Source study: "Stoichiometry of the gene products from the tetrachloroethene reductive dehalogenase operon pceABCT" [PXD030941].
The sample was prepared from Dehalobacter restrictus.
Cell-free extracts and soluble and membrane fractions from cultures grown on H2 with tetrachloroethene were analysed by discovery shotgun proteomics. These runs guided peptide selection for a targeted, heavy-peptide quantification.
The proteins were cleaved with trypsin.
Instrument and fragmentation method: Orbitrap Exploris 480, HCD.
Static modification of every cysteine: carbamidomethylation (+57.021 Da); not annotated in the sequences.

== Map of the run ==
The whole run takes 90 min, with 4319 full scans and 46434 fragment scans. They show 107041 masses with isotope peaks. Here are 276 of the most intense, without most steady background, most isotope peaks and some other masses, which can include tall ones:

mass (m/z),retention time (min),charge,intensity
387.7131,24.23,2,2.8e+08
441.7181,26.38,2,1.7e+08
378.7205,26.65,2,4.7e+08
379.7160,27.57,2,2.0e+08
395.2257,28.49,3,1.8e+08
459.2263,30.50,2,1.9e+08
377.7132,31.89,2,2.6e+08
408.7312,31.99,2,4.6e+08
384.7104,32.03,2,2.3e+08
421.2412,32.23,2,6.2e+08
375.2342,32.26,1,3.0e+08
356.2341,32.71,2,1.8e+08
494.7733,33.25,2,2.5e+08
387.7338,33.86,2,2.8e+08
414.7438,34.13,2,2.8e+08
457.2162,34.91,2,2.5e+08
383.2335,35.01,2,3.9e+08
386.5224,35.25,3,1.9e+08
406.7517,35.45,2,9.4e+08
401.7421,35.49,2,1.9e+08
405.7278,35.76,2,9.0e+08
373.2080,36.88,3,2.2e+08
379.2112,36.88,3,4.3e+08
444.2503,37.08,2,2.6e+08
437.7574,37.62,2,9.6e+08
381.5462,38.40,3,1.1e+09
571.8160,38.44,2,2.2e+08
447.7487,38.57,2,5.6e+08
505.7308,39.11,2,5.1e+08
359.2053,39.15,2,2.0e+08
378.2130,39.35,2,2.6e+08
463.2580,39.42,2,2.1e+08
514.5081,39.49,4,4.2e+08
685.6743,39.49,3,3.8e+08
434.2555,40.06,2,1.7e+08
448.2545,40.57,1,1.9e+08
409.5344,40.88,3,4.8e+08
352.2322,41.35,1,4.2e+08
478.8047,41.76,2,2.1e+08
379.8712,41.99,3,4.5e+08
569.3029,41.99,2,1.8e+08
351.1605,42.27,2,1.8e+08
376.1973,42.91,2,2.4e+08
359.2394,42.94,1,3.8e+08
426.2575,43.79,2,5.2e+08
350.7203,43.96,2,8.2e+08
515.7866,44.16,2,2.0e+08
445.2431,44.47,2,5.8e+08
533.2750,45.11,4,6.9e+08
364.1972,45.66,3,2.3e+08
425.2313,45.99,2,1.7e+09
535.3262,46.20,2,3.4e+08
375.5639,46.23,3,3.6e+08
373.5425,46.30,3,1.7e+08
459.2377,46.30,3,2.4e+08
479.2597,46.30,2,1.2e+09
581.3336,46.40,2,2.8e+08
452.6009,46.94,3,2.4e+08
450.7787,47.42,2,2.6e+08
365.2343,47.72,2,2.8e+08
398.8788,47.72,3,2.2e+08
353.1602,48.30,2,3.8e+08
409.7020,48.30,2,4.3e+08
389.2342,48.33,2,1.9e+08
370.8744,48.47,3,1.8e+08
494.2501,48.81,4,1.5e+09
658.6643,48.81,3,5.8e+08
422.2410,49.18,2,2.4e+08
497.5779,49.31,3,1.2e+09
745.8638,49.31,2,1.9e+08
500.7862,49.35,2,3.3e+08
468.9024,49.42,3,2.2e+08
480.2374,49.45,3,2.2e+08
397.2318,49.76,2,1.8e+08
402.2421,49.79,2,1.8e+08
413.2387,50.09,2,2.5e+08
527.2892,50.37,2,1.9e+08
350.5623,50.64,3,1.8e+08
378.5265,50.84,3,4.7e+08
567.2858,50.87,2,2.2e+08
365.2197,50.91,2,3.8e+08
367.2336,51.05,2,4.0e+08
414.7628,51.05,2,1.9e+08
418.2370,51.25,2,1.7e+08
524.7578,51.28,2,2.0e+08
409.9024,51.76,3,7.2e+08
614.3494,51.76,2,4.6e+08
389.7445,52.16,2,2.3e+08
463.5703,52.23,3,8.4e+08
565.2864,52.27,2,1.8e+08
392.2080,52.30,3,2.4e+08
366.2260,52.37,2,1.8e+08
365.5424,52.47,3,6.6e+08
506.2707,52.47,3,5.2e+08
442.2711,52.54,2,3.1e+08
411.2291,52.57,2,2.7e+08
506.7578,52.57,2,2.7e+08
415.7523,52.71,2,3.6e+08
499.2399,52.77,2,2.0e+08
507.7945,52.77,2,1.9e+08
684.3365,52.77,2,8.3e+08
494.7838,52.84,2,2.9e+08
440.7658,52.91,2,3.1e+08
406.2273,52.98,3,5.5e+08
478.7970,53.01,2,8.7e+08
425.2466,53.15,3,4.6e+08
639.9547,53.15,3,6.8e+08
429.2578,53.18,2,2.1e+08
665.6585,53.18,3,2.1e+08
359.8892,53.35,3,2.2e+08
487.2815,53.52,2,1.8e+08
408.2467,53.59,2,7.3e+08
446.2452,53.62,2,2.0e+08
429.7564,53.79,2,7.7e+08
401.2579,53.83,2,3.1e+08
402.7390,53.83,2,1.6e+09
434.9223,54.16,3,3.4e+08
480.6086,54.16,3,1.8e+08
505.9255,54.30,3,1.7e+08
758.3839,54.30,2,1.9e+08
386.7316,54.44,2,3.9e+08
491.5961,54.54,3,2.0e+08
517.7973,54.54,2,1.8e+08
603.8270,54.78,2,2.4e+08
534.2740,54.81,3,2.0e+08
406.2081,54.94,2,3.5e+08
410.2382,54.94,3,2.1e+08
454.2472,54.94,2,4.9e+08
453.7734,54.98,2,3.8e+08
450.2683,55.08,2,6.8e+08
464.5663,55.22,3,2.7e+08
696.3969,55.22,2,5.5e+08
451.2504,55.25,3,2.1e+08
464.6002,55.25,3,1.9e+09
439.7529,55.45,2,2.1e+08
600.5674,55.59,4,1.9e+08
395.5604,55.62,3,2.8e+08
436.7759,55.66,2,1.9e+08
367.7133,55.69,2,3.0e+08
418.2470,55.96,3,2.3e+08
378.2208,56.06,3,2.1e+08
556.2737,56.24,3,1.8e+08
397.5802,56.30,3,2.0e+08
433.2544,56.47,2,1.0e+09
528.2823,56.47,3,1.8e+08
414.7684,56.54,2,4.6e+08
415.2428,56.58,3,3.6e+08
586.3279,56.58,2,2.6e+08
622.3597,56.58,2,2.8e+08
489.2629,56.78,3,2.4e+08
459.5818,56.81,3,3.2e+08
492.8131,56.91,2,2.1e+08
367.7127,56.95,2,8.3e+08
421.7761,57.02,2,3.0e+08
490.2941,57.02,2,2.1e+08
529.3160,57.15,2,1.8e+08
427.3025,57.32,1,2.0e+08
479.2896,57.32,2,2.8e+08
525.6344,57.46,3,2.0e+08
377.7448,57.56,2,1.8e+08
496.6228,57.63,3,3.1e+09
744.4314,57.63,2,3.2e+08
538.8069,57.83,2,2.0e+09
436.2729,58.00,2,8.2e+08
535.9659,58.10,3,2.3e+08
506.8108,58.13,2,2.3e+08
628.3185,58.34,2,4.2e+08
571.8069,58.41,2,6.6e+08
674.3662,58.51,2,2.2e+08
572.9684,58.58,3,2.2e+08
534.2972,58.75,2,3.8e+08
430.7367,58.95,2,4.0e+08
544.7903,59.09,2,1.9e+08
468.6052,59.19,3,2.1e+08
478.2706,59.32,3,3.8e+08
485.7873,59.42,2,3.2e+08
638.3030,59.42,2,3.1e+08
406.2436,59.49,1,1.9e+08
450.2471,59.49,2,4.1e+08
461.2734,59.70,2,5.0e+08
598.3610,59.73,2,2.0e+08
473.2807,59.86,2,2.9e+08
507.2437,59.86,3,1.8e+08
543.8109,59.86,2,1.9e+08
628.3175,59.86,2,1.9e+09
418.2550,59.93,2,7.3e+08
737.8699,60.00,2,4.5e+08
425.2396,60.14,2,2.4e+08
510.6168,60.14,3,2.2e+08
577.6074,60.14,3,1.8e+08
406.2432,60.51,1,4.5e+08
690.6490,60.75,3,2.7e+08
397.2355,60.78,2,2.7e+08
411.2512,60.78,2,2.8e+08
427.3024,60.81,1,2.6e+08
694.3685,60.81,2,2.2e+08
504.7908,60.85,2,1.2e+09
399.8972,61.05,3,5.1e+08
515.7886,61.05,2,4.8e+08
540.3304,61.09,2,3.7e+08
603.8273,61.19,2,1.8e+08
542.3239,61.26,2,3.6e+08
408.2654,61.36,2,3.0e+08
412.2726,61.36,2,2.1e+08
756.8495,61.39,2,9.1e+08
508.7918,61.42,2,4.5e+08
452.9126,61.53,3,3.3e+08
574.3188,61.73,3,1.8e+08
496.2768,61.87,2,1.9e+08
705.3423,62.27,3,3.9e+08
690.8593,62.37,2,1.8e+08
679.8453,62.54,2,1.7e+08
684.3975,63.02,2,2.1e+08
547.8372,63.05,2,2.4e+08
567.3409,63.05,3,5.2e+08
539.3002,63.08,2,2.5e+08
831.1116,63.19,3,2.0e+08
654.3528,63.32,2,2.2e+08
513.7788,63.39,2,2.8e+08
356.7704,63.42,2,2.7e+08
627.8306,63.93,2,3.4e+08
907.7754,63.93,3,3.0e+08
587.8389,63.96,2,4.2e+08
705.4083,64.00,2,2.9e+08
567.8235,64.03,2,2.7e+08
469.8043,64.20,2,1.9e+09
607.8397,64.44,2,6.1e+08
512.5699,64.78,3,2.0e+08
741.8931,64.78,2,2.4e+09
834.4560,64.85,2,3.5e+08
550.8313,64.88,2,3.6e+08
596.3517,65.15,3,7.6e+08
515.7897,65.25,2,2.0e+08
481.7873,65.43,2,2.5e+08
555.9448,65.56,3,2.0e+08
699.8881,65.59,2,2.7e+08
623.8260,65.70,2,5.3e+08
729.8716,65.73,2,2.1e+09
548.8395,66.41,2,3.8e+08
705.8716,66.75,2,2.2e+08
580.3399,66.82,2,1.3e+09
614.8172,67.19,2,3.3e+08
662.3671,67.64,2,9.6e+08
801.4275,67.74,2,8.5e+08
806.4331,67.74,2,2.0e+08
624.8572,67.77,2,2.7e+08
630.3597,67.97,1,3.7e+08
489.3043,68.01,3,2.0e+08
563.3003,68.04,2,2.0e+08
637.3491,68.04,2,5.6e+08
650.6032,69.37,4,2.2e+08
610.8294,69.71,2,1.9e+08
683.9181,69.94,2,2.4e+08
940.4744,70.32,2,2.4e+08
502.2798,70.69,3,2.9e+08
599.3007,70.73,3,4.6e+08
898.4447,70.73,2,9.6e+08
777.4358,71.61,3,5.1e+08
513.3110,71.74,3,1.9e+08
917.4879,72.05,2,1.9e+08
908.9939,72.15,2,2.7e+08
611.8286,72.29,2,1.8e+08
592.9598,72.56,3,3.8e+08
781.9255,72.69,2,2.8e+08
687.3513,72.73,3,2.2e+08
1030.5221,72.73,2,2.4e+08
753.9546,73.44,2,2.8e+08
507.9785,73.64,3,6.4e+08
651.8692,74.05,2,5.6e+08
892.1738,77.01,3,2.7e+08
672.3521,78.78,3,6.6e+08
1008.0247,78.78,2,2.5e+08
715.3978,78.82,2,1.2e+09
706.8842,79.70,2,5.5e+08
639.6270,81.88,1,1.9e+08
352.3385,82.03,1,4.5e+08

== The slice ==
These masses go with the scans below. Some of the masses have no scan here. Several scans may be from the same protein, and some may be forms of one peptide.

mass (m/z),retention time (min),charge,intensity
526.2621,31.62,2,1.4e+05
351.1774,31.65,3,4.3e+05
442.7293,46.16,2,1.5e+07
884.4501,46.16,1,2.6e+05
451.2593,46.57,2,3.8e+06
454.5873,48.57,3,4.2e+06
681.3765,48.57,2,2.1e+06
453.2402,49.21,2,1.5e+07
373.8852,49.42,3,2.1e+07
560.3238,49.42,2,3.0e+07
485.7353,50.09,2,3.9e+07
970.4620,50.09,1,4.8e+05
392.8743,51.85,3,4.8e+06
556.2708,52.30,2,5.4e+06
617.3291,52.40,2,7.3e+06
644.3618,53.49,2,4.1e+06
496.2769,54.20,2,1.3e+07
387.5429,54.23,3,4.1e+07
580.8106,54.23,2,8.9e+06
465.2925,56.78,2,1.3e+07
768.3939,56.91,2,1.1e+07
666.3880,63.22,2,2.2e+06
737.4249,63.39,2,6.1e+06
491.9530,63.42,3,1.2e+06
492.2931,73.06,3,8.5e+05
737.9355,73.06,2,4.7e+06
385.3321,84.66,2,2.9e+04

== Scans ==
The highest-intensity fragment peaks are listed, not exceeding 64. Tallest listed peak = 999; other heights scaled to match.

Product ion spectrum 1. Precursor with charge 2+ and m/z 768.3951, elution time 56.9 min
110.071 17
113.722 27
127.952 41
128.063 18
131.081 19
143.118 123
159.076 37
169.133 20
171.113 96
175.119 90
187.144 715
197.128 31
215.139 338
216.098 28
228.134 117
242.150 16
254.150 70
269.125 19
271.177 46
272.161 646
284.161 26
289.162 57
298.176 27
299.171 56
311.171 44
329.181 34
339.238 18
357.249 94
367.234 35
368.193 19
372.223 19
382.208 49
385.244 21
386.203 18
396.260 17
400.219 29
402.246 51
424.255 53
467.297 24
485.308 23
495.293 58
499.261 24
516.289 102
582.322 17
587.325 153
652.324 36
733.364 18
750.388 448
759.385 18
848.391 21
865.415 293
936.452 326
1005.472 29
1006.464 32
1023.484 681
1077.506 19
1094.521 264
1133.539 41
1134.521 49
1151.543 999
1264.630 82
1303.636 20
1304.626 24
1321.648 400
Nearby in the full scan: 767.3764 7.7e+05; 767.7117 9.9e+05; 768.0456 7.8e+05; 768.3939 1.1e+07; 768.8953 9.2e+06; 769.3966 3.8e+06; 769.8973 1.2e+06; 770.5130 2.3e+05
Peak labels: internal-AS-CO = 131.081; internal-LG-CO = 143.118; internal-AS = 159.076; internal-LG = 171.113; y1 = 175.119; a2 = 187.144; b2-H2O = 197.128; b2 = 215.139; internal-GAS = 216.098; internal-NL = 228.134; internal-LGA = 242.150; b3-H2O = 254.150; b3 = 272.161; y2 = 289.162; internal-ANL = 299.171; internal-LGAS = 329.181; a4 = 357.249; b4-H2O = 367.234; b4 = 385.244; y3 = 402.246; b5-H2O = 424.255; b6-H2O = 495.293; y4-NH3 = 499.261; y4 = 516.289; b7-H2O = 582.322; y5 = 587.325; y13-H2O 2+ = 652.324; y6-NH3 = 733.364; y6 = 750.388; precursor-H2O 2+ = 759.385; y7-NH3 = 848.391; y7 = 865.415; y8 = 936.452; y9-H2O = 1005.472; y9-NH3 = 1006.464; y9 = 1023.484; y10 = 1094.521; y11-H2O = 1133.539; y11 = 1151.543; y12 = 1264.630; y13-H2O = 1303.636; y13-NH3 = 1304.626; y13 = 1321.648
Candidate sequences:
* TLGLGASADYANLNR, probability 0.99
Protein: Putative pyruvate, phosphate dikinase regulatory protein (ppsR, A0A857DEQ8)

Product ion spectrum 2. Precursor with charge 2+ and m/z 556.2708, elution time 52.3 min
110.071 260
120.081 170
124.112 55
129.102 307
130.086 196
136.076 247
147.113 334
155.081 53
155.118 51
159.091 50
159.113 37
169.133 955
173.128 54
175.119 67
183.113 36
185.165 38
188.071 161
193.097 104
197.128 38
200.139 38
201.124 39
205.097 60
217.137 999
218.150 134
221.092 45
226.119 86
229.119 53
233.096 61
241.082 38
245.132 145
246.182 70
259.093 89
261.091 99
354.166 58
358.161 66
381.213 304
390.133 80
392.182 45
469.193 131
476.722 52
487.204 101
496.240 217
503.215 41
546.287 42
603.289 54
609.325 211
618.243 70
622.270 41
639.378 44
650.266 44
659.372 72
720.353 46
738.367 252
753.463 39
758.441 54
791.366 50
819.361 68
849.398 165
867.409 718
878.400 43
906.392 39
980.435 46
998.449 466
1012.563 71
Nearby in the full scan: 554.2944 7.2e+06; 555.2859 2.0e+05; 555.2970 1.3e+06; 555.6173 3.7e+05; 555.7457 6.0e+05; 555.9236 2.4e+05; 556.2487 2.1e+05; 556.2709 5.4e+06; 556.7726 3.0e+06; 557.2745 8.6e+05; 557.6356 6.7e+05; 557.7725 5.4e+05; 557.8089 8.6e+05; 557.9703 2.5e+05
Peak labels: y1-H2O = 129.102; y1-NH3 = 130.086; immonium Y = 136.076; y1 = 147.113; y2-H2O = 200.139; y2-NH3 = 201.124; a2 = 217.137; y2 = 218.150; internal-LD = 229.119; internal-ME-CO = 233.096; internal-EE-H2O = 241.082; b2 = 245.132; internal-EE = 259.093; internal-ME = 261.091; internal-ELD = 358.161; y3 = 381.213; internal-MEE = 390.133; internal-LDY = 392.182; internal-EELD = 487.204; y4 = 496.240; b4 = 503.215; y5 = 609.325; y6-H2O = 720.353; y6 = 738.367; y7-H2O = 849.398; y7 = 867.409; y8-H2O = 980.435; y8 = 998.449
Candidate sequences:
* IMEELDYAK, probability 0.99
Protein: Putative pyruvate, phosphate dikinase regulatory protein (ppsR, A0A857DEQ8)

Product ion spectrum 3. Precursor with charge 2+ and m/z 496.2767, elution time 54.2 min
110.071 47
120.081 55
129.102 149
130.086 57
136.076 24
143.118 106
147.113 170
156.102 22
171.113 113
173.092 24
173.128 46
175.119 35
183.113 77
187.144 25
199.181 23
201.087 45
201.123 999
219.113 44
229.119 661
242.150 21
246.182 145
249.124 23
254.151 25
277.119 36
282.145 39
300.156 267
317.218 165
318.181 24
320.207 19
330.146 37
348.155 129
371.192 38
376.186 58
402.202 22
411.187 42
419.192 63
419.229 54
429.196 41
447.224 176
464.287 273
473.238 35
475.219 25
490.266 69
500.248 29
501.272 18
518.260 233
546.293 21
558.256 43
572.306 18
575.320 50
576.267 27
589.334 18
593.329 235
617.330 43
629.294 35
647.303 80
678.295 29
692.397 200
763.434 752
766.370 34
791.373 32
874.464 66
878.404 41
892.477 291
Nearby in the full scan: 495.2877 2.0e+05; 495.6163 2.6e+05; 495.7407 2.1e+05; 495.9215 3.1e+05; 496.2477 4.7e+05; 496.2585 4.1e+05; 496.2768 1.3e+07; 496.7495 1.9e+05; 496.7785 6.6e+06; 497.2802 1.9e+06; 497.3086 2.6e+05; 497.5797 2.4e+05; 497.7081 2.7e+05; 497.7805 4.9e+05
Peak labels: immonium F = 120.081; y1-H2O = 129.102; y1-NH3 = 130.086; internal-AV-CO = 143.118; y1 = 147.113; internal-AV = 171.113; internal-EA-CO = 173.092; internal-EA = 201.087; a2 = 201.123; internal-FA = 219.113; b2 = 229.119; y2 = 246.182; internal-EF-CO = 249.124; internal-EF = 277.119; b3-H2O = 282.145; b3 = 300.156; y3 = 317.218; internal-FAV = 318.181; internal-EFA-H2O = 330.146; internal-EFA = 348.155; internal-VEF = 376.186; internal-EAVE = 429.196; internal-AVEF = 447.224; y4 = 464.287; y5-H2O = 575.320; y5 = 593.329; y6 = 692.397; y7 = 763.434; y8-H2O = 874.464; y8 = 892.477
Candidate sequences:
* VEAVEFAVK, probability 0.99
Protein: Putative pyruvate, phosphate dikinase regulatory protein (ppsR, A0A857DEQ8)

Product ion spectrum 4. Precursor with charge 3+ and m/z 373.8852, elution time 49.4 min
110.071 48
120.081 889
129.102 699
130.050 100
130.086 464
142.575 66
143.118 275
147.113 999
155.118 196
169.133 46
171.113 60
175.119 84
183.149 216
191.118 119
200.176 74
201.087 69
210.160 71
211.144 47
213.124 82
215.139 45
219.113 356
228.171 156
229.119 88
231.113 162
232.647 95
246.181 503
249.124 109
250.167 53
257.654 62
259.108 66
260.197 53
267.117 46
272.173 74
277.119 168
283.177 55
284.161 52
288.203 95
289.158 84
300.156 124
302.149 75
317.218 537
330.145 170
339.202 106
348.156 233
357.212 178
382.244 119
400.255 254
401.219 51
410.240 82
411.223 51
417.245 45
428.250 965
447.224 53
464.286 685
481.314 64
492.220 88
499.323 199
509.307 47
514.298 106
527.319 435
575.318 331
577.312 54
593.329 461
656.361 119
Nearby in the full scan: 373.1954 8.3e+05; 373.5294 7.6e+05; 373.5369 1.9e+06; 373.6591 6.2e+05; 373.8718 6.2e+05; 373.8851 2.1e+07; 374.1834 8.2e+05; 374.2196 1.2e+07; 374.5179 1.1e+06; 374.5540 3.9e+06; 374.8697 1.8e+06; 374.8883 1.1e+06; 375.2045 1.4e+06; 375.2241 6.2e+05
Against scan 3, this peptide measures about 128.09 Da heavier. The peaks in common include scan 3's y1, y2, y3, y4 and y5. Shifted by that mass: that scan's b2 to 357.212 (b3 here), b3 to 428.250 (b4 here).
Peak labels: immonium F = 120.081; y1-H2O = 129.102; y1-NH3 = 130.086; internal-AV-CO = 143.118; y1 = 147.113; internal-AV = 171.113; internal-FA-CO = 191.118; a2 = 200.176; internal-EA = 201.087; b2-H2O = 210.160; b2-NH3 = 211.144; internal-FA = 219.113; b2 = 228.171; internal-VE = 229.119; y4 2+ = 232.647; y2 = 246.181; internal-EF-CO = 249.124; internal-EF-H2O = 259.108; internal-EF = 277.119; internal-VEA = 300.156; y3 = 317.218; internal-EFA-H2O = 330.145; b3-H2O = 339.202; internal-EFA = 348.156; b3 = 357.212; a4 = 400.255; b4-H2O = 410.240; b4-NH3 = 411.223; b4 = 428.250; internal-AVEF = 447.224; y4 = 464.286; a5 = 499.323; b5-H2O = 509.307; b5 = 527.319; y5-H2O = 575.318; y5 = 593.329; b6 = 656.361
Candidate sequences:
* KVEAVEFAVK, probability 0.99
Protein: Putative pyruvate, phosphate dikinase regulatory protein (ppsR, A0A857DEQ8)

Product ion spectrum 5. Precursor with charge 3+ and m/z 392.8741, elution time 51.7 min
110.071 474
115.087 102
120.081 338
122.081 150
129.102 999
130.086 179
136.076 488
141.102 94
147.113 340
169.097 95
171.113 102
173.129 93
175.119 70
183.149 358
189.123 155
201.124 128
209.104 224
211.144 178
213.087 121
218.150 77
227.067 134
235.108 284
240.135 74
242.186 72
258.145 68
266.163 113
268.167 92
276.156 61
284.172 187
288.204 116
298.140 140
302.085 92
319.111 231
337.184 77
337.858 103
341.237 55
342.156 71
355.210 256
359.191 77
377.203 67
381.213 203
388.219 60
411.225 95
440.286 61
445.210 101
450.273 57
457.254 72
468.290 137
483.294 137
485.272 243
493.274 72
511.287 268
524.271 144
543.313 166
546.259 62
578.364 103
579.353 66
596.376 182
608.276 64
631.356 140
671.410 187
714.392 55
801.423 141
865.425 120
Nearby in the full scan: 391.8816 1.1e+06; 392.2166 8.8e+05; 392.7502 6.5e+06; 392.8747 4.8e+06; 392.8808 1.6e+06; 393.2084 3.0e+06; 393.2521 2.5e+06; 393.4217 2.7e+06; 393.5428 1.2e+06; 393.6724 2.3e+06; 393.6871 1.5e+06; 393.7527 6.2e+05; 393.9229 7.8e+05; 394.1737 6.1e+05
Peak labels: immonium H = 110.071; y1-H2O = 129.102; y1-NH3 = 130.086; immonium Y = 136.076; y1 = 147.113; a2 = 171.113; y2-H2O = 266.163; y2 = 284.172; y3 = 355.210; y9 3+ = 359.191; b4-H2O = 381.213; internal-PLSM(ox) = 445.210; y4 = 468.290; b5 = 546.259; internal-PLSM(ox)Y = 608.276; y5 = 631.356; y6-CH4SO = 714.392; y7-CH4SO = 801.423; y7 = 865.425
Candidate sequences:
* TPLSM(ox)YLAHK, probability 0.99
Protein: Putative pyruvate, phosphate dikinase regulatory protein (ppsR, A0A857DEQ8)

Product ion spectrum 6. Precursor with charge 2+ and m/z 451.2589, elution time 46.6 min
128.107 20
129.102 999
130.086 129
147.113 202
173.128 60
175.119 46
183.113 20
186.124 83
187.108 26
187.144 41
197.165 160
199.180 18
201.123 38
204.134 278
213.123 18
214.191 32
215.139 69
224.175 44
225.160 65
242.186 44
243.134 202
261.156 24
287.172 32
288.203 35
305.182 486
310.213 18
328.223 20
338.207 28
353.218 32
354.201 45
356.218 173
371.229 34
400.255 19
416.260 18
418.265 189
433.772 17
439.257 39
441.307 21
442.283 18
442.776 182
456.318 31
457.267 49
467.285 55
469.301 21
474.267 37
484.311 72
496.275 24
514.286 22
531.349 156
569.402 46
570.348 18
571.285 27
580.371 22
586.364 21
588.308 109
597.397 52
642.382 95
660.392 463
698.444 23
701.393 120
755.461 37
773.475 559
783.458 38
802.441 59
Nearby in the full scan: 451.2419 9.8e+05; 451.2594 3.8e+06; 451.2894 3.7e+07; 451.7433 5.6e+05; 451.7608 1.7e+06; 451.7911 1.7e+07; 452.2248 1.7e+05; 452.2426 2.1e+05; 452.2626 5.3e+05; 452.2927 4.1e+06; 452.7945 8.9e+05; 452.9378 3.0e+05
Peak labels: a2 = 173.128; y1 = 175.119; b2-H2O = 183.113; b2 = 201.123; y2 = 288.203; y4 = 474.267; y5-NH3 = 571.285; y5 = 588.308; y6 = 701.393; y7 = 802.441
Candidate sequences:
* VTINGELR, probability 0.90
Protein: Putative pyruvate, phosphate dikinase regulatory protein (ppsR, A0A857DEQ8)
Looks chimeric with: KLELITGK, 2+, precursor 451.29. Ions: y1 = 147.113; y2 = 204.134; b2 = 242.186; y3 = 305.182; b3 = 371.229; y4 = 418.265; b4 = 484.311; y5 = 531.349; b5 = 597.397; y6 = 660.392; b6 = 698.444; b7 = 755.461; y7 = 773.475

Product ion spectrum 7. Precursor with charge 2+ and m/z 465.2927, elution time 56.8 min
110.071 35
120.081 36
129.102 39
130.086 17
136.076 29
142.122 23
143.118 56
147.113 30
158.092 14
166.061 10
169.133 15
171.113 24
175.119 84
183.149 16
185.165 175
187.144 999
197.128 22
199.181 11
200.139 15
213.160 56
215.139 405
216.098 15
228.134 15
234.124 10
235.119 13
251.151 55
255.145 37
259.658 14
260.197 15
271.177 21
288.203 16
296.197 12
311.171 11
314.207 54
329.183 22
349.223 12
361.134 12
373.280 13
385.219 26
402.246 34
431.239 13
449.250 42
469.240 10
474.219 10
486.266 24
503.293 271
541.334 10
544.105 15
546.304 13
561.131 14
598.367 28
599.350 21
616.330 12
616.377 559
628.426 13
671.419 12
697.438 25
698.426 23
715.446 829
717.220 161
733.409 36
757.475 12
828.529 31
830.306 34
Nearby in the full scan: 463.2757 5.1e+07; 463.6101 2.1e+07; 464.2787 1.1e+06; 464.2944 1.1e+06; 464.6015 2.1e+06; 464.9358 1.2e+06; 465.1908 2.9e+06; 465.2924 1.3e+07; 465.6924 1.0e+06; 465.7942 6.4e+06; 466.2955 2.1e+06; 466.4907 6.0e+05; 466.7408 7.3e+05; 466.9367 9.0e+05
Peak labels: y1-NH3 = 158.092; y1 = 175.119; internal-LV-CO = 185.165; a2 = 187.144; b2-H2O = 197.128; internal-NL-CO = 200.139; internal-LV = 213.160; b2 = 215.139; internal-TN = 216.098; internal-NL = 228.134; y2-NH3 = 271.177; y2 = 288.203; b3-H2O = 296.197; internal-LTN-H2O = 311.171; b3 = 314.207; internal-LTN = 329.183; y6-H2O 2+ = 349.223; y3-NH3 = 385.219; y3 = 402.246; y4-NH3 = 486.266; y4 = 503.293; y5-H2O = 598.367; y5-NH3 = 599.350; y5 = 616.377; y6-H2O = 697.438; y6 = 715.446; y7 = 828.529
Candidate sequences:
* TLVLTNLR, probability 0.99
Protein: Putative pyruvate, phosphate dikinase regulatory protein (ppsR, A0A857DEQ8)

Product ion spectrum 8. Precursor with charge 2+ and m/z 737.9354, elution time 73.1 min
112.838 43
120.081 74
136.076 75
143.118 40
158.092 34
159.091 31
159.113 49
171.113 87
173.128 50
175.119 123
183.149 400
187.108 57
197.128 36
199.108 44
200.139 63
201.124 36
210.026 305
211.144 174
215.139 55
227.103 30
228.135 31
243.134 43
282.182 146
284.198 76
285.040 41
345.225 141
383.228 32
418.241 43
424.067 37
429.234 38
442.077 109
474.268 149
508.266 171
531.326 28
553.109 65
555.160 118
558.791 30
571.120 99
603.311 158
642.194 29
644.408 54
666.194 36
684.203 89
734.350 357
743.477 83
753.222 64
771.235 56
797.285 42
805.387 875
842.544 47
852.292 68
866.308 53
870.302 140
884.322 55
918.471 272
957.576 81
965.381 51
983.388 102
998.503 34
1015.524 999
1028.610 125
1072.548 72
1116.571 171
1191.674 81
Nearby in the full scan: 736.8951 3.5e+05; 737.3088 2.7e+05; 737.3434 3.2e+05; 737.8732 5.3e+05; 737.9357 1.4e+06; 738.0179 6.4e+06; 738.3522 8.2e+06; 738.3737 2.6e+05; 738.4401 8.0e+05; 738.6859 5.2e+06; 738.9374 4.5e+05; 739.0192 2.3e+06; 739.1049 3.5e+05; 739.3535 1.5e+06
Peak labels: immonium Y = 136.076; a2 = 143.118; y1-NH3 = 158.092; b2 = 171.113; y1 = 175.119; b3 = 284.198; y4 = 418.241; y5 = 531.326; y6 = 644.408; y7 = 743.477; y8 = 842.544; y9 = 957.576; y10 = 1028.610; y11 = 1191.674
Candidate sequences:
* GLLYADVVLIGVSR, probability 0.90
Protein: Putative pyruvate, phosphate dikinase regulatory protein (ppsR, A0A857DEQ8)

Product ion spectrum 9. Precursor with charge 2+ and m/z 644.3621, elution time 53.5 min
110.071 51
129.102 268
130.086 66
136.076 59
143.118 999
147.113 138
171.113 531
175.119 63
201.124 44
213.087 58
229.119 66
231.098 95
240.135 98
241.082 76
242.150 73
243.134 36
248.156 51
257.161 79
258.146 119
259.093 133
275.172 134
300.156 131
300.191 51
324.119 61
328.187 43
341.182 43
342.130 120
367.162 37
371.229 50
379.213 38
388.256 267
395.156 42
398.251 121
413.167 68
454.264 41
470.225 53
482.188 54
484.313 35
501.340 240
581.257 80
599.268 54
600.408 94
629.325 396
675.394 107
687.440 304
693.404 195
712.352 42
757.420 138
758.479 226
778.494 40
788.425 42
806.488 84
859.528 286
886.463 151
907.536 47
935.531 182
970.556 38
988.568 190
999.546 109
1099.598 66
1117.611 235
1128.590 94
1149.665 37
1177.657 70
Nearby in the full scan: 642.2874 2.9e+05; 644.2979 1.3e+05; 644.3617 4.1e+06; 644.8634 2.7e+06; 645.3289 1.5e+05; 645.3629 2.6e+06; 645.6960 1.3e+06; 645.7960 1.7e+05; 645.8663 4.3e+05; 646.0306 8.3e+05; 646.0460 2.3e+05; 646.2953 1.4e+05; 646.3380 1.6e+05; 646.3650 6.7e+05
Peak labels: y1-H2O = 129.102; y1-NH3 = 130.086; a2 = 143.118; y1 = 147.113; b2 = 171.113; internal-VE-CO = 201.124; internal-ET-H2O = 213.087; internal-VE = 229.119; internal-ET = 231.098; internal-EE-H2O = 241.082; internal-LQ = 242.150; y2-H2O = 257.161; y2-NH3 = 258.146; internal-EE = 259.093; y2 = 275.172; b3 = 300.156; internal-SVI = 300.191; y3-NH3 = 371.229; y3 = 388.256; y4-NH3 = 484.313; y4 = 501.340; y5 = 600.408; y6 = 687.440; y7 = 758.479; y8 = 859.528; y9-H2O = 970.556; y9 = 988.568; y10-H2O = 1099.598; y10 = 1117.611
Candidate sequences:
* AVEETASVILQK, probability 0.99
Protein: Putative pyruvate, phosphate dikinase regulatory protein (ppsR, A0A857DEQ8)
Looks chimeric with: RQLPPTIELEKPERLD, 3+, precursor 645.36. Ions: b3 = 398.251; y5 = 629.325; b6 = 693.404; y6 = 757.420; b7 = 806.488; y7 = 886.463; b8 = 935.531; y8 = 999.546; y9 = 1128.590; b10 = 1177.657

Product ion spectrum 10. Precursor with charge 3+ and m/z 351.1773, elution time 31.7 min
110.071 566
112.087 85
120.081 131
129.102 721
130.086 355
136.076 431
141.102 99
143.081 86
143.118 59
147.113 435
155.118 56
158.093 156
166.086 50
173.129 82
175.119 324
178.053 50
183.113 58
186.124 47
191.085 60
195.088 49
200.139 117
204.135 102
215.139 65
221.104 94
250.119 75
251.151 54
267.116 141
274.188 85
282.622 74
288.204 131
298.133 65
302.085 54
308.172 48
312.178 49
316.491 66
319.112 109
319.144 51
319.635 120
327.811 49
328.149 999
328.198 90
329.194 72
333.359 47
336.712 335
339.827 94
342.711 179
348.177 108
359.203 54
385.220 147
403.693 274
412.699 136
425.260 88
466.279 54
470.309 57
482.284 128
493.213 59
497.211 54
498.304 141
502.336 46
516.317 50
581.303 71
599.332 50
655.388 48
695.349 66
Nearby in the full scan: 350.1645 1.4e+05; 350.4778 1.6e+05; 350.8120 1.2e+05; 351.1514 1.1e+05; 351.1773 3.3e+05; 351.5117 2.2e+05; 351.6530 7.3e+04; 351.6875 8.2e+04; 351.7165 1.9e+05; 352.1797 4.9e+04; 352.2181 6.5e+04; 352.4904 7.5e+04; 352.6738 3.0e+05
Peak labels: immonium R-NH3 = 112.087; y1-H2O = 129.102; y1-NH3 = 130.086; immonium Y = 136.076; y1 = 147.113; a2 = 200.139; y5 2+ = 348.177; y6-H2O 2+ = 403.693; y6 2+ = 412.699; y3 = 466.279; y4 = 581.303; y5 = 695.349
Candidate sequences:
* NIENDRYK, probability 0.99
Protein: Demethylmenaquinone methyltransferase (menG, A0A857DG93)

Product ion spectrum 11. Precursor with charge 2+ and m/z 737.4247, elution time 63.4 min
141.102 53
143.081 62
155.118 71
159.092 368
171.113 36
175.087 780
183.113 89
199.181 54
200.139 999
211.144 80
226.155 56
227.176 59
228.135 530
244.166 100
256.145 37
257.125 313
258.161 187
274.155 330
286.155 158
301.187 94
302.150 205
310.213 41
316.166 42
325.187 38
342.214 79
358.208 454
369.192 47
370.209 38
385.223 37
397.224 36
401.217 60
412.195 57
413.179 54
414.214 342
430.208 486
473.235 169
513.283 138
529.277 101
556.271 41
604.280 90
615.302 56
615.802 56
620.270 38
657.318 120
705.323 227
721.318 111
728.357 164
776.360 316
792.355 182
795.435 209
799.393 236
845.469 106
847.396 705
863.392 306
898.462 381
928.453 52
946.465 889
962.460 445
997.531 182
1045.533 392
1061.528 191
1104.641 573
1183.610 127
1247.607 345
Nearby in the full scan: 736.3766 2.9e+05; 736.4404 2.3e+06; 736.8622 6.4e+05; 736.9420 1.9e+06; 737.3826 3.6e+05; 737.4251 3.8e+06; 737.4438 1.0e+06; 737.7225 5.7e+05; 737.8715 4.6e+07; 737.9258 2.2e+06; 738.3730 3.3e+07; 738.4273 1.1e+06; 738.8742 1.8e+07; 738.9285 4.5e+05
Peak labels: b2 = 143.081; b3 = 257.125; a4 = 342.214; b4 = 370.209; y7 = 795.435; y10 = 1104.641
Candidate sequences:
* AANIPLVPEVTPPR, probability 0.90
Protein: Putative pyruvate, phosphate dikinase regulatory protein (ppsR, A0A857DEQ8)

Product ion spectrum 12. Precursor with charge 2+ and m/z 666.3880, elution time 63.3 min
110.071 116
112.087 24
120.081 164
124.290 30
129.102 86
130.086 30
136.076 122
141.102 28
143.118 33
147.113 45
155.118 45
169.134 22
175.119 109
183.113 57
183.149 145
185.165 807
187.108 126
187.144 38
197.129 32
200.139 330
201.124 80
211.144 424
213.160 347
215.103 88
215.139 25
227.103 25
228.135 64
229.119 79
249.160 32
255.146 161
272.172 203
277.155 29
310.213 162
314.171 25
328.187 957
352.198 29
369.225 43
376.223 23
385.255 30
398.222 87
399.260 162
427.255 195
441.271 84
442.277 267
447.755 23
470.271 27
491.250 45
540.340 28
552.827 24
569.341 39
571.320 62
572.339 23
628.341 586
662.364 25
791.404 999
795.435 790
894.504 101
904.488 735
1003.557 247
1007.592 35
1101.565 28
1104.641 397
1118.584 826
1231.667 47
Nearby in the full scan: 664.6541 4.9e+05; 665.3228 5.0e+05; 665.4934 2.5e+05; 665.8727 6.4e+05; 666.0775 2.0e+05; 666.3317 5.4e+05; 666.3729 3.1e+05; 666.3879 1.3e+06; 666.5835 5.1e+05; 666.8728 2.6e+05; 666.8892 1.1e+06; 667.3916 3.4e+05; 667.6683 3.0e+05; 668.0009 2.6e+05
Against scan 11, this peptide measures about 142.07 Da lighter. Shared peaks include that scan's y7 and y10. Moved by the same mass: scan 11's b4 to 228.135 (b2 here).
Peak labels: immonium R-NH3 = 112.087; y1 = 175.119; a2 = 200.139; b2 = 228.135; y2-NH3 = 255.146; y2 = 272.172; internal-PLV = 310.213; y3-NH3 = 352.198; y3 = 369.225; y7 2+ = 398.222; y8 2+ = 447.755; y4 = 470.271; y10 2+ = 552.827; y5 = 569.341; y7 = 795.435; y8 = 894.504; y9 = 1007.592; y10 = 1104.641
Candidate sequences:
* NIPLVPEVTPPR, probability 0.99
Protein: Putative pyruvate, phosphate dikinase regulatory protein (ppsR, A0A857DEQ8)

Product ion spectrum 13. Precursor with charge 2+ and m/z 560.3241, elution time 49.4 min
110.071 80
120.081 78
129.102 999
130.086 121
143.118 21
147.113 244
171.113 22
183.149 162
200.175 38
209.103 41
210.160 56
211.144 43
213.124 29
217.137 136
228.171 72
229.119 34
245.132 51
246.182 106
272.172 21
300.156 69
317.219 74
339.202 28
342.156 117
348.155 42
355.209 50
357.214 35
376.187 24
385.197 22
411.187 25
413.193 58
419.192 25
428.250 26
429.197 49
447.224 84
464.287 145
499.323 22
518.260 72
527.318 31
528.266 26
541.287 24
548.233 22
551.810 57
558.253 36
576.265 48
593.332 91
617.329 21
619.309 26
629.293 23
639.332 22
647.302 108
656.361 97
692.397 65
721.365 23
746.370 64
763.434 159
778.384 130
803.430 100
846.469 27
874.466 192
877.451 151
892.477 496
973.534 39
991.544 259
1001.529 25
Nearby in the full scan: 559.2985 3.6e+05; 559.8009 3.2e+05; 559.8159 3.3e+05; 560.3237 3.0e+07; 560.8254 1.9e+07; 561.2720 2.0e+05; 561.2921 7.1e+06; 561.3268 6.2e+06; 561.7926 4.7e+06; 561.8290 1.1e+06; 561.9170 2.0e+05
Same neutral mass as scan 4, at another charge and at about the same time. The peaks in common include scan 4's b4, b5, b6, y1, y2, y3, y4 and y5.
Peak labels: immonium F = 120.081; y1-H2O = 129.102; y1-NH3 = 130.086; internal-AV-CO = 143.118; y1 = 147.113; internal-AV = 171.113; a2 = 200.175; b2-H2O = 210.160; b2-NH3 = 211.144; b2 = 228.171; internal-VE = 229.119; y2 = 246.182; internal-VEA = 300.156; y3 = 317.219; b3-H2O = 339.202; internal-EFA = 348.155; b3 = 357.214; internal-VEF = 376.187; b4 = 428.250; internal-EAVE = 429.197; internal-AVEF = 447.224; y4 = 464.287; a5 = 499.323; b5 = 527.318; precursor-NH3 2+ = 551.810; y5 = 593.332; b6-NH3 = 639.332; b6 = 656.361; y6 = 692.397; y7 = 763.434; b7 = 803.430; a8 = 846.469; b8 = 874.466; y8 = 892.477; b9 = 973.534; y9 = 991.544
Candidate sequences:
* KVEAVEFAVK, probability 0.99
Protein: Putative pyruvate, phosphate dikinase regulatory protein (ppsR, A0A857DEQ8)

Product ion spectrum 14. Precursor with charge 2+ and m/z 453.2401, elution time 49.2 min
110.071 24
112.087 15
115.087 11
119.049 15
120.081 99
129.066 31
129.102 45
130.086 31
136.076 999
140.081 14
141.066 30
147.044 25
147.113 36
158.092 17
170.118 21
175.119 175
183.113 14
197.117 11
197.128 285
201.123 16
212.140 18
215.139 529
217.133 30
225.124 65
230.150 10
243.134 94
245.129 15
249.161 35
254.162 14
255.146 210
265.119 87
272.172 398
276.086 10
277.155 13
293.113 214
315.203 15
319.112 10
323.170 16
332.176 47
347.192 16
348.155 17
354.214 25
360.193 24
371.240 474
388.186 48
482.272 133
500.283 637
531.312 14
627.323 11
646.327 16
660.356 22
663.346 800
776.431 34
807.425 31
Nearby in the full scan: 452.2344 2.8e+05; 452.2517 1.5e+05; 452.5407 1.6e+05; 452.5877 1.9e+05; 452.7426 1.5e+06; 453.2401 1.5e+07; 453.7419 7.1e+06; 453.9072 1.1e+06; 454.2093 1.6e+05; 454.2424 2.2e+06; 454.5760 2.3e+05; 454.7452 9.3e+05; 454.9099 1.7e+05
Peak labels: immonium R-NH3 = 112.087; immonium Y = 136.076; y1-NH3 = 158.092; y1 = 175.119; internal-VP = 197.128; a2 = 215.139; b2-H2O = 225.124; b2 = 243.134; internal-LY-CO = 249.161; y2-H2O = 254.162; y2-NH3 = 255.146; internal-YE-CO = 265.119; y2 = 272.172; internal-LY = 277.155; internal-YE = 293.113; y5-H2O 2+ = 323.170; y5 2+ = 332.176; y3-NH3 = 354.214; y3 = 371.240; b3-H2O = 388.186; y4-H2O = 482.272; y4 = 500.283; y5 = 663.346; y6 = 776.431
Candidate sequences:
* ELYEVPR, probability 0.99
Protein: Putative pyruvate, phosphate dikinase regulatory protein (ppsR, A0A857DEQ8)

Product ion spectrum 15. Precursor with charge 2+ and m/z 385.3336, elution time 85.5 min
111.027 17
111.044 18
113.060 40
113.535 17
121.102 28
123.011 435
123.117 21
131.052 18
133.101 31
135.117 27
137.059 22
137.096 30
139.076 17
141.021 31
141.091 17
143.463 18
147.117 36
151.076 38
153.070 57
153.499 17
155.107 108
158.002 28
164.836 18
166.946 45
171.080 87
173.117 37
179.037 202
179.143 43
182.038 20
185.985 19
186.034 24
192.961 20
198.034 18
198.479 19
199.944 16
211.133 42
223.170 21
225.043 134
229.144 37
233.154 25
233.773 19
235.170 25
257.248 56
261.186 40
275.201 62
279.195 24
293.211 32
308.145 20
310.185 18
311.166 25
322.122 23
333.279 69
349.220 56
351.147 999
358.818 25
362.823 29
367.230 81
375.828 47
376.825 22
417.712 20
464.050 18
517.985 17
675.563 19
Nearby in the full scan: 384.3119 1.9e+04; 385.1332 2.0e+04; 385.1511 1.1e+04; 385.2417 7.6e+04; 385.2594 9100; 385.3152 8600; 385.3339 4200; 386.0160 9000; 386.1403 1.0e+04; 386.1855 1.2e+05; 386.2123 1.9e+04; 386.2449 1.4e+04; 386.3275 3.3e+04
Peak labels: nothing assigned
Candidate sequences: unassigned

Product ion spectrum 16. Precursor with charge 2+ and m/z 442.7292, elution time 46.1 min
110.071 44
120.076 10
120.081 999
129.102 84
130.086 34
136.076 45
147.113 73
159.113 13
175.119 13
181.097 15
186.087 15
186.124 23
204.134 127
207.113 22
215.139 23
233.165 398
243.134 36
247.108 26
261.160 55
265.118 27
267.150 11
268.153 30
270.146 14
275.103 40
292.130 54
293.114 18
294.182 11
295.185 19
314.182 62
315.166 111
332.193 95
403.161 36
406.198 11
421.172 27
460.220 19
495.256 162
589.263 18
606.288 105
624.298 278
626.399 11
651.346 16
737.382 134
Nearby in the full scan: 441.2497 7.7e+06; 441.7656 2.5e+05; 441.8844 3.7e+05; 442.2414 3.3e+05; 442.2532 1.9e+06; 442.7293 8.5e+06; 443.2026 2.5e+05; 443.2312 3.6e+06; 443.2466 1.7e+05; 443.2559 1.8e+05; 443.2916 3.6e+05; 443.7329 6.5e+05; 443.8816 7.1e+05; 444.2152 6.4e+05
Peak labels: immonium F = 120.081; y1-H2O = 129.102; y1-NH3 = 130.086; immonium Y = 136.076; y1 = 147.113; internal-QG = 186.087; y2-H2O = 186.124; y2 = 204.134; internal-LE-CO = 215.139; a2 = 233.165; internal-LE = 243.134; b2 = 261.160; internal-EY-CO = 265.118; internal-EY-H2O = 275.103; internal-YQ = 292.130; internal-EY = 293.114; y3-H2O = 314.182; y3-NH3 = 315.166; y3 = 332.193; internal-EYQ-H2O = 403.161; internal-LEY = 406.198; internal-EYQ = 421.172; y4 = 495.256; y5-H2O = 606.288; y5 = 624.298; y6 = 737.382
Candidate sequences:
* FLEYQGK, probability 0.99

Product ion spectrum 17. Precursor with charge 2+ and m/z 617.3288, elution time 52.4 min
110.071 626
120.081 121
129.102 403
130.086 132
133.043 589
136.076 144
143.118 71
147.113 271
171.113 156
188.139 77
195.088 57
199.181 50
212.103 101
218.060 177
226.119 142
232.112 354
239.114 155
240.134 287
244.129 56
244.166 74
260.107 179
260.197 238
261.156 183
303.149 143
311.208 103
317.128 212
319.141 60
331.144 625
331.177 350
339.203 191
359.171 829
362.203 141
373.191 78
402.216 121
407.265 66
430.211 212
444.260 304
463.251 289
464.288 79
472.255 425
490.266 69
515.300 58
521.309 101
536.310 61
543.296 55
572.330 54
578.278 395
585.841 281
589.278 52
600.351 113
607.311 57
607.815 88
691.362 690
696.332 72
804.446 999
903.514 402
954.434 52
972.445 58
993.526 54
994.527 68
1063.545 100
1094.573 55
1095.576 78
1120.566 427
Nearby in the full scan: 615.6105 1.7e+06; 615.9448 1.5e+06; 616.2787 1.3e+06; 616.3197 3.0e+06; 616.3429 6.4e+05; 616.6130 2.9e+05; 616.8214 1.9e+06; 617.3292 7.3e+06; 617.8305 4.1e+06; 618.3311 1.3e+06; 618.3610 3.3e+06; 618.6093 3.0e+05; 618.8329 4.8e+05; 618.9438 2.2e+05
Peak labels: y1-H2O = 129.102; y1-NH3 = 130.086; immonium C(cam) = 133.043; a2 = 143.118; y1 = 147.113; b2 = 171.113; internal-GC = 218.060; internal-CV-CO = 232.112; y2-NH3 = 244.129; internal-CV = 260.107; y2 = 261.156; a3 = 303.149; internal-GCV = 317.128; b3 = 331.144; y3 = 362.203; internal-CVI = 373.191; a4 = 402.216; b4 = 430.211; y4 = 463.251; a5 = 515.300; b5 = 543.296; y5 = 578.278; y6 = 691.362; y7 = 804.446; y8 = 903.514; y9 = 1063.545; y10 = 1120.566
Candidate sequences:
* IGCVIIDTTNK, probability 0.99
Protein: Putative pyruvate, phosphate dikinase regulatory protein (ppsR, A0A857DEQ8)

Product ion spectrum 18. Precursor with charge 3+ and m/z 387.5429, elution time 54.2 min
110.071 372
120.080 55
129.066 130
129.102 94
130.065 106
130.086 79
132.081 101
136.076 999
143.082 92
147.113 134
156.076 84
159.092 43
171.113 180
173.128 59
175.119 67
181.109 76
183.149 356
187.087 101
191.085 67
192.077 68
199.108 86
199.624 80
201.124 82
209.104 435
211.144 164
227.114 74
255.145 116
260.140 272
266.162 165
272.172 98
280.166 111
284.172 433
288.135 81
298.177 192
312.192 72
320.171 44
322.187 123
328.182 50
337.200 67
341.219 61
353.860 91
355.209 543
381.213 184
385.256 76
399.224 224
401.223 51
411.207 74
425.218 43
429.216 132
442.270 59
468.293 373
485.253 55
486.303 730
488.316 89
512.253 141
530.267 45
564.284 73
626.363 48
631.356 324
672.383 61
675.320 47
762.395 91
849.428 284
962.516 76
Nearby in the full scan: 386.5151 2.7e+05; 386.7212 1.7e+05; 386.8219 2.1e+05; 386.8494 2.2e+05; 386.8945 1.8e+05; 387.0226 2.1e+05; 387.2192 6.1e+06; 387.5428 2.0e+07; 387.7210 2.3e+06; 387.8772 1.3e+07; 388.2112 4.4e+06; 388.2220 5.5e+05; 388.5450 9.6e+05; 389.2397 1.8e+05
Against scan 5, this peptide measures about 15.99 Da lighter. Shared peaks include that scan's y1, y2, y3, y4 and y5. Shifted by that mass, divided by the ion's charge: that scan's b5 to 530.267, y7 to 849.428, y9 3+ to 353.860.
Peak labels: immonium H = 110.071; y1-H2O = 129.102; y1-NH3 = 130.086; immonium Y = 136.076; y1 = 147.113; a2 = 171.113; internal-LS-CO = 173.128; internal-AH-CO = 181.109; internal-PL-CO = 183.149; b2 = 199.108; internal-LS = 201.124; internal-AH = 209.104; internal-PL = 211.144; y2-H2O = 266.162; internal-PLS-H2O = 280.166; y2 = 284.172; internal-PLS = 298.177; b3 = 312.192; internal-LAH = 322.187; y3-H2O = 337.200; y9 3+ = 353.860; y3 = 355.209; b4-H2O = 381.213; b4 = 399.224; y7 2+ = 425.218; internal-PLSM = 429.216; y4 = 468.293; internal-YLAH = 485.253; b5-H2O = 512.253; b5 = 530.267; y5 = 631.356; b6-H2O = 675.320; y6 = 762.395; y7 = 849.428; y8 = 962.516
Candidate sequences:
* TPLSMYLAHK, probability 0.99
Protein: Putative pyruvate, phosphate dikinase regulatory protein (ppsR, A0A857DEQ8)

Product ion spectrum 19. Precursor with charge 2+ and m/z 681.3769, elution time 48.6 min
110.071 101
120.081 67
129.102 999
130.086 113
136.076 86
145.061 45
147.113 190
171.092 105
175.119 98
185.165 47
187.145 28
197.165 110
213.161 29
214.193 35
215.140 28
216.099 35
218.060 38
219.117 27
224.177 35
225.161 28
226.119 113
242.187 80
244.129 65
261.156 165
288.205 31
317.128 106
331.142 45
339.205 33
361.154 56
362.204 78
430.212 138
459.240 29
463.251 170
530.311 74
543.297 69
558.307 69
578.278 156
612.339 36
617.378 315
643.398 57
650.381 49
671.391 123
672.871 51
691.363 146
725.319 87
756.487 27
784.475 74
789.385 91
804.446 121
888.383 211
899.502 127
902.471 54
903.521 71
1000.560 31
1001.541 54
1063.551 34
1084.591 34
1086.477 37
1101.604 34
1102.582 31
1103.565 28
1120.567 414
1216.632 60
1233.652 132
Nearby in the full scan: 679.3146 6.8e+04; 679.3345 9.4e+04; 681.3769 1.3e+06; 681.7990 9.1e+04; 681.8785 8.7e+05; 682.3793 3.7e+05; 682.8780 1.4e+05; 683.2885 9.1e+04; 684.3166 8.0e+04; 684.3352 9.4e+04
Against scan 17, this peptide measures about 128.10 Da heavier. The peaks in common include that scan's y3, y4, y5, y6, y7, y8, y9 and y10. Shifted by that mass: that scan's b3 to 459.240 (b4 here), b4 to 558.307 (b5 here), b5 to 671.391 (b6 here).
Peak labels: y1-H2O = 129.102; y1-NH3 = 130.086; y1 = 147.113; internal-VI-CO = 185.165; internal-VI = 213.161; a2 = 214.193; internal-TN = 216.099; internal-GC = 218.060; b2-H2O = 224.177; b2-NH3 = 225.161; b2 = 242.187; y2-NH3 = 244.129; y2 = 261.156; internal-GCV = 317.128; internal-IGC = 331.142; y3 = 362.204; internal-IGCV = 430.212; b4 = 459.240; y4 = 463.251; a5 = 530.311; b5 = 558.307; y5 = 578.278; a6 = 643.398; b6 = 671.391; precursor-NH3 2+ = 672.871; y6 = 691.363; b7 = 784.475; y7 = 804.446; b8 = 899.502; y8 = 903.521; y9 = 1063.551; b10 = 1101.604; y10 = 1120.567; y11-NH3 = 1216.632; y11 = 1233.652
Candidate sequences:
* KIGCVIIDTTNK, probability 0.99
Protein: Putative pyruvate, phosphate dikinase regulatory protein (ppsR, A0A857DEQ8)

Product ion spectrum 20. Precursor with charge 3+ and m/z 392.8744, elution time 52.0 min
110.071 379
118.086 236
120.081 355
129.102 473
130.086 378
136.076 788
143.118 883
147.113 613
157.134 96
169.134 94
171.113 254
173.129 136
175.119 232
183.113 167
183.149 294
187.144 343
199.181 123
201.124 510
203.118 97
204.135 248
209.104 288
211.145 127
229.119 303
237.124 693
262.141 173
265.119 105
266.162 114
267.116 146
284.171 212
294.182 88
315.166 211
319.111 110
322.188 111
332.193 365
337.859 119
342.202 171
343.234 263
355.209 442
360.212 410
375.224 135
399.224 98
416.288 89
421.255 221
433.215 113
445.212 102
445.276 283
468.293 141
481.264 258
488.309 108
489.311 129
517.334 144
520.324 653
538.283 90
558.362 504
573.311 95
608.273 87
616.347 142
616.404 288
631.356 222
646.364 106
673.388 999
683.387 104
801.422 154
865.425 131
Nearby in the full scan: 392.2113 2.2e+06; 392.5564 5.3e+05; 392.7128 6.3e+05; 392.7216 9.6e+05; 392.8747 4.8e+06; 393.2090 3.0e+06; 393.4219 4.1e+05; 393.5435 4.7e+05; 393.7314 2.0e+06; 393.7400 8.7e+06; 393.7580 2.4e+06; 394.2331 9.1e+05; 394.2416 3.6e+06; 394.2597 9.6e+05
The same precursor as scan 5 and at about the same time. Shared peaks include that scan's y1, y2, y3, y4, y5 and y7.
Peak labels: immonium H = 110.071; y1-H2O = 129.102; y1-NH3 = 130.086; immonium Y = 136.076; y1 = 147.113; a2 = 171.113; y2-H2O = 266.162; y2 = 284.171; b3-H2O = 294.182; internal-LAH = 322.188; y3 = 355.209; b4 = 399.224; y7 2+ = 433.215; internal-PLSM(ox) = 445.212; y4 = 468.293; y9 2+ = 538.283; internal-PLSM(ox)Y = 608.273; y5 = 631.356; y7-CH4SO = 801.422; y7 = 865.425
Candidate sequences:
* TPLSM(ox)YLAHK, probability 0.99
Protein: Putative pyruvate, phosphate dikinase regulatory protein (ppsR, A0A857DEQ8)

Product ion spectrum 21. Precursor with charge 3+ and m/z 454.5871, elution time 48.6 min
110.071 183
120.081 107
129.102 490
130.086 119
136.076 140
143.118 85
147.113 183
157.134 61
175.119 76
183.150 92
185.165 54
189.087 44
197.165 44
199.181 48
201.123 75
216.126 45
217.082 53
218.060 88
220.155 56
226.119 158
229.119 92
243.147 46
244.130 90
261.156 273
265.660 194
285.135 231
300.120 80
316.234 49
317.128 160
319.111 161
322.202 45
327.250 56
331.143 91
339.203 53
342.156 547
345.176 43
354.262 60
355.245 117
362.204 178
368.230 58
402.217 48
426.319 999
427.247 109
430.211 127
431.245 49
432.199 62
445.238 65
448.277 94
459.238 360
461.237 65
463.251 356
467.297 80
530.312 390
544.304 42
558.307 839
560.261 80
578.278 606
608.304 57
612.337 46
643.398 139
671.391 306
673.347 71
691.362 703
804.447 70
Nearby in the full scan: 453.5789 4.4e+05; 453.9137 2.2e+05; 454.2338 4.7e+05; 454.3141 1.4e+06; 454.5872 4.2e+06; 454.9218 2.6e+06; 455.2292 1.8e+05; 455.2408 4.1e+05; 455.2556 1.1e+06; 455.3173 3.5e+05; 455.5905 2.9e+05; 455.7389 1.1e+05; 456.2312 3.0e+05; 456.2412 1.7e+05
The same neutral mass as scan 19, at another charge and at about the same time. Shared peaks include scan 19's b6, y1, y2, y3, y4, y5, y6 and y7.
Peak labels: y1-H2O = 129.102; y1-NH3 = 130.086; y1 = 147.113; internal-DT-CO = 189.087; internal-ID-CO = 201.123; internal-DT = 217.082; internal-GC = 218.060; internal-ID = 229.119; y2-H2O = 243.147; y2-NH3 = 244.130; y2 = 261.156; internal-GCV = 317.128; internal-IGC = 331.143; y3-NH3 = 345.176; y3 = 362.204; internal-IGCV = 430.211; a4 = 431.245; y4-H2O = 445.238; b4 = 459.238; y4 = 463.251; a5 = 530.312; b5 = 558.307; y5 = 578.278; a6 = 643.398; b6 = 671.391; y6-H2O = 673.347; y6 = 691.362; y7 = 804.447
Candidate sequences:
* KIGCVIIDTTNK, probability 0.99
Protein: Putative pyruvate, phosphate dikinase regulatory protein (ppsR, A0A857DEQ8)

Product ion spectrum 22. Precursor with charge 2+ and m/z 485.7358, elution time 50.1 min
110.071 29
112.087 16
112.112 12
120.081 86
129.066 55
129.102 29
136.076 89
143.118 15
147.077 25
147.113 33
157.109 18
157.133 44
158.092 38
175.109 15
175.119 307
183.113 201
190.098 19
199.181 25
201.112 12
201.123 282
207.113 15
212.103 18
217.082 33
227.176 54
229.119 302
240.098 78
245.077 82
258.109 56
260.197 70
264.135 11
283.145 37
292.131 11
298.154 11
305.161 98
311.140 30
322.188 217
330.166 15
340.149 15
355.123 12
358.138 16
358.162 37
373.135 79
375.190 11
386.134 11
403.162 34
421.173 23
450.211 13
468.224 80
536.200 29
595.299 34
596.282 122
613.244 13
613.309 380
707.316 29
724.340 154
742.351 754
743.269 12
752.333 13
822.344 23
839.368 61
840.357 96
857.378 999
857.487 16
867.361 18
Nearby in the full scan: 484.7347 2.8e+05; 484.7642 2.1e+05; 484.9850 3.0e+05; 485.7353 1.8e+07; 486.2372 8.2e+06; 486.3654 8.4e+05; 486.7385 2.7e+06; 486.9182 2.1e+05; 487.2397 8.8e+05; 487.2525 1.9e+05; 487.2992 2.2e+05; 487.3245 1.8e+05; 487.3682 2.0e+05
Peak labels: immonium R-NH3 = 112.087; immonium F = 120.081; immonium Y = 136.076; y1-H2O = 157.109; y1-NH3 = 158.092; y1 = 175.119; a2 = 201.123; internal-DE-CO = 217.082; b2 = 229.119; internal-EQ-H2O = 240.098; internal-DE = 245.077; internal-EQ = 258.109; internal-QY-CO = 264.135; internal-YF-CO = 283.145; internal-QY = 292.131; y2-NH3 = 305.161; internal-YF = 311.140; y2 = 322.188; a3 = 330.166; b3-H2O = 340.149; internal-DEQ-H2O = 355.123; b3 = 358.162; internal-DEQ = 373.135; internal-EQY-H2O = 403.162; internal-EQY = 421.173; y3-NH3 = 468.224; internal-DEQY = 536.200; y4-H2O = 595.299; y4-NH3 = 596.282; y4 = 613.309; y5-H2O = 724.340; y5 = 742.351; y6-H2O = 839.368; y6-NH3 = 840.357; y6 = 857.378
Candidate sequences:
* LDEQYFR, probability 0.98
Protein: Putative pyruvate, phosphate dikinase regulatory protein (ppsR, A0A857DEQ8)

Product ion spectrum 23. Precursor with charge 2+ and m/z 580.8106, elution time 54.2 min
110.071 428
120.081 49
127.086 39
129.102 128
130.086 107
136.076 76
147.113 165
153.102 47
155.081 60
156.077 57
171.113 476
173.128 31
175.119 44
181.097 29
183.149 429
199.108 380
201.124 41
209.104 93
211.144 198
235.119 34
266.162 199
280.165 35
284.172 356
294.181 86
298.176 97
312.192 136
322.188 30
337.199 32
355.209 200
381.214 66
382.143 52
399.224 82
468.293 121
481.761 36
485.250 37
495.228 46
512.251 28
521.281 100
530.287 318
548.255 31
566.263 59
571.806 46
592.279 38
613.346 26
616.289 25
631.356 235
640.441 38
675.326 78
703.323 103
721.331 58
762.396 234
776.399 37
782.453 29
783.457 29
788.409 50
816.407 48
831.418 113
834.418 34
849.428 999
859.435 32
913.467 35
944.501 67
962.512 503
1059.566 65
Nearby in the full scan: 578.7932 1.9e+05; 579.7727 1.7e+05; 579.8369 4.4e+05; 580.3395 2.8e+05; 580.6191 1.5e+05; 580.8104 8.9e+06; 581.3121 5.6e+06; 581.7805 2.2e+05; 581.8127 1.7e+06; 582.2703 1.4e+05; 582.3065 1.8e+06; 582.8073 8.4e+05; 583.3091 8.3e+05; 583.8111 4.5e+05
Same neutral mass as scan 18, at another charge and at about the same time. Shared peaks include that scan's y1, y2, y3, y4, y5, y6, y7 and y8.
Peak labels: immonium H = 110.071; y1-H2O = 129.102; y1-NH3 = 130.086; immonium Y = 136.076; y1 = 147.113; a2 = 171.113; internal-LS-CO = 173.128; b2-H2O = 181.097; internal-PL-CO = 183.149; b2 = 199.108; internal-LS = 201.124; internal-AH = 209.104; internal-PL = 211.144; y2-H2O = 266.162; internal-PLS-H2O = 280.165; y2 = 284.172; b3-H2O = 294.181; internal-PLS = 298.176; b3 = 312.192; internal-LAH = 322.188; y3-H2O = 337.199; y3 = 355.209; b4-H2O = 381.214; internal-SMY = 382.143; b4 = 399.224; y4 = 468.293; y8 2+ = 481.761; internal-YLAH = 485.250; internal-LSMY = 495.228; b5-H2O = 512.251; y9-H2O 2+ = 521.281; y9 2+ = 530.287; precursor-H2O 2+ = 571.806; internal-PLSMY = 592.279; y5 = 631.356; y6 = 762.396; y7-H2O = 831.418; y7 = 849.428; b8-H2O = 859.435; y8-H2O = 944.501; y8 = 962.512; y9 = 1059.566
Candidate sequences:
* TPLSMYLAHK, probability 0.99
Protein: Putative pyruvate, phosphate dikinase regulatory protein (ppsR, A0A857DEQ8)

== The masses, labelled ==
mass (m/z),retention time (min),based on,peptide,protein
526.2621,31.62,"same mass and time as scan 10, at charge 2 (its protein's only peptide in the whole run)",NIENDRYK,menG (rests on one peptide)
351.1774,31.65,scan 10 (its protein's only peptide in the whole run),NIENDRYK,menG (rests on one peptide)
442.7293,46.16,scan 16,FLEYQGK,-
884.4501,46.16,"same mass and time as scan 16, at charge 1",FLEYQGK,-
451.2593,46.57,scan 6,VTINGELR,ppsR
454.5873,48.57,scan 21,KIGCVIIDTTNK,ppsR
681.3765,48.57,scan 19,KIGCVIIDTTNK,ppsR
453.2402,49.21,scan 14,ELYEVPR,ppsR
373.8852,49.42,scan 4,KVEAVEFAVK,ppsR
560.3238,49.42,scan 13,KVEAVEFAVK,ppsR
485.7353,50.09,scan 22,LDEQYFR,ppsR
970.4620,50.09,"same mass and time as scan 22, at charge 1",LDEQYFR,ppsR
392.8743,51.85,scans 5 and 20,TPLSM(ox)YLAHK,ppsR
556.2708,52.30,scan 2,IMEELDYAK,ppsR
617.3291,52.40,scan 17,IGCVIIDTTNK,ppsR
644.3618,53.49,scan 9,AVEETASVILQK,ppsR
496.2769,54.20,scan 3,VEAVEFAVK,ppsR
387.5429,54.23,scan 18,TPLSMYLAHK,ppsR
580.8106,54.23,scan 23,TPLSMYLAHK,ppsR
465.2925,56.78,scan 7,TLVLTNLR,ppsR
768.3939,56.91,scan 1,TLGLGASADYANLNR,ppsR
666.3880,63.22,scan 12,NIPLVPEVTPPR,ppsR
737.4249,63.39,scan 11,AANIPLVPEVTPPR,ppsR
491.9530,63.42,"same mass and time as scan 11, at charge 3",AANIPLVPEVTPPR,ppsR
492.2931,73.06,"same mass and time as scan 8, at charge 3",GLLYADVVLIGVSR,ppsR
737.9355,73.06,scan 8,GLLYADVVLIGVSR,ppsR
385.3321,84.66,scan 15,unknown,-

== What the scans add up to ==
- Scans 1, 2, 3, 4, 5, 6, 7, 8, 9, 11, 12, 13, 14, 17, 18, 19, 20, 21, 22 and 23: 15 peptides of Putative pyruvate, phosphate dikinase regulatory protein (ppsR, A0A857DEQ8). These scans cover residues 66-73, 116-132, 141-154, 158-167, 171-191, 214-237 and 242-273 of its 276 residues.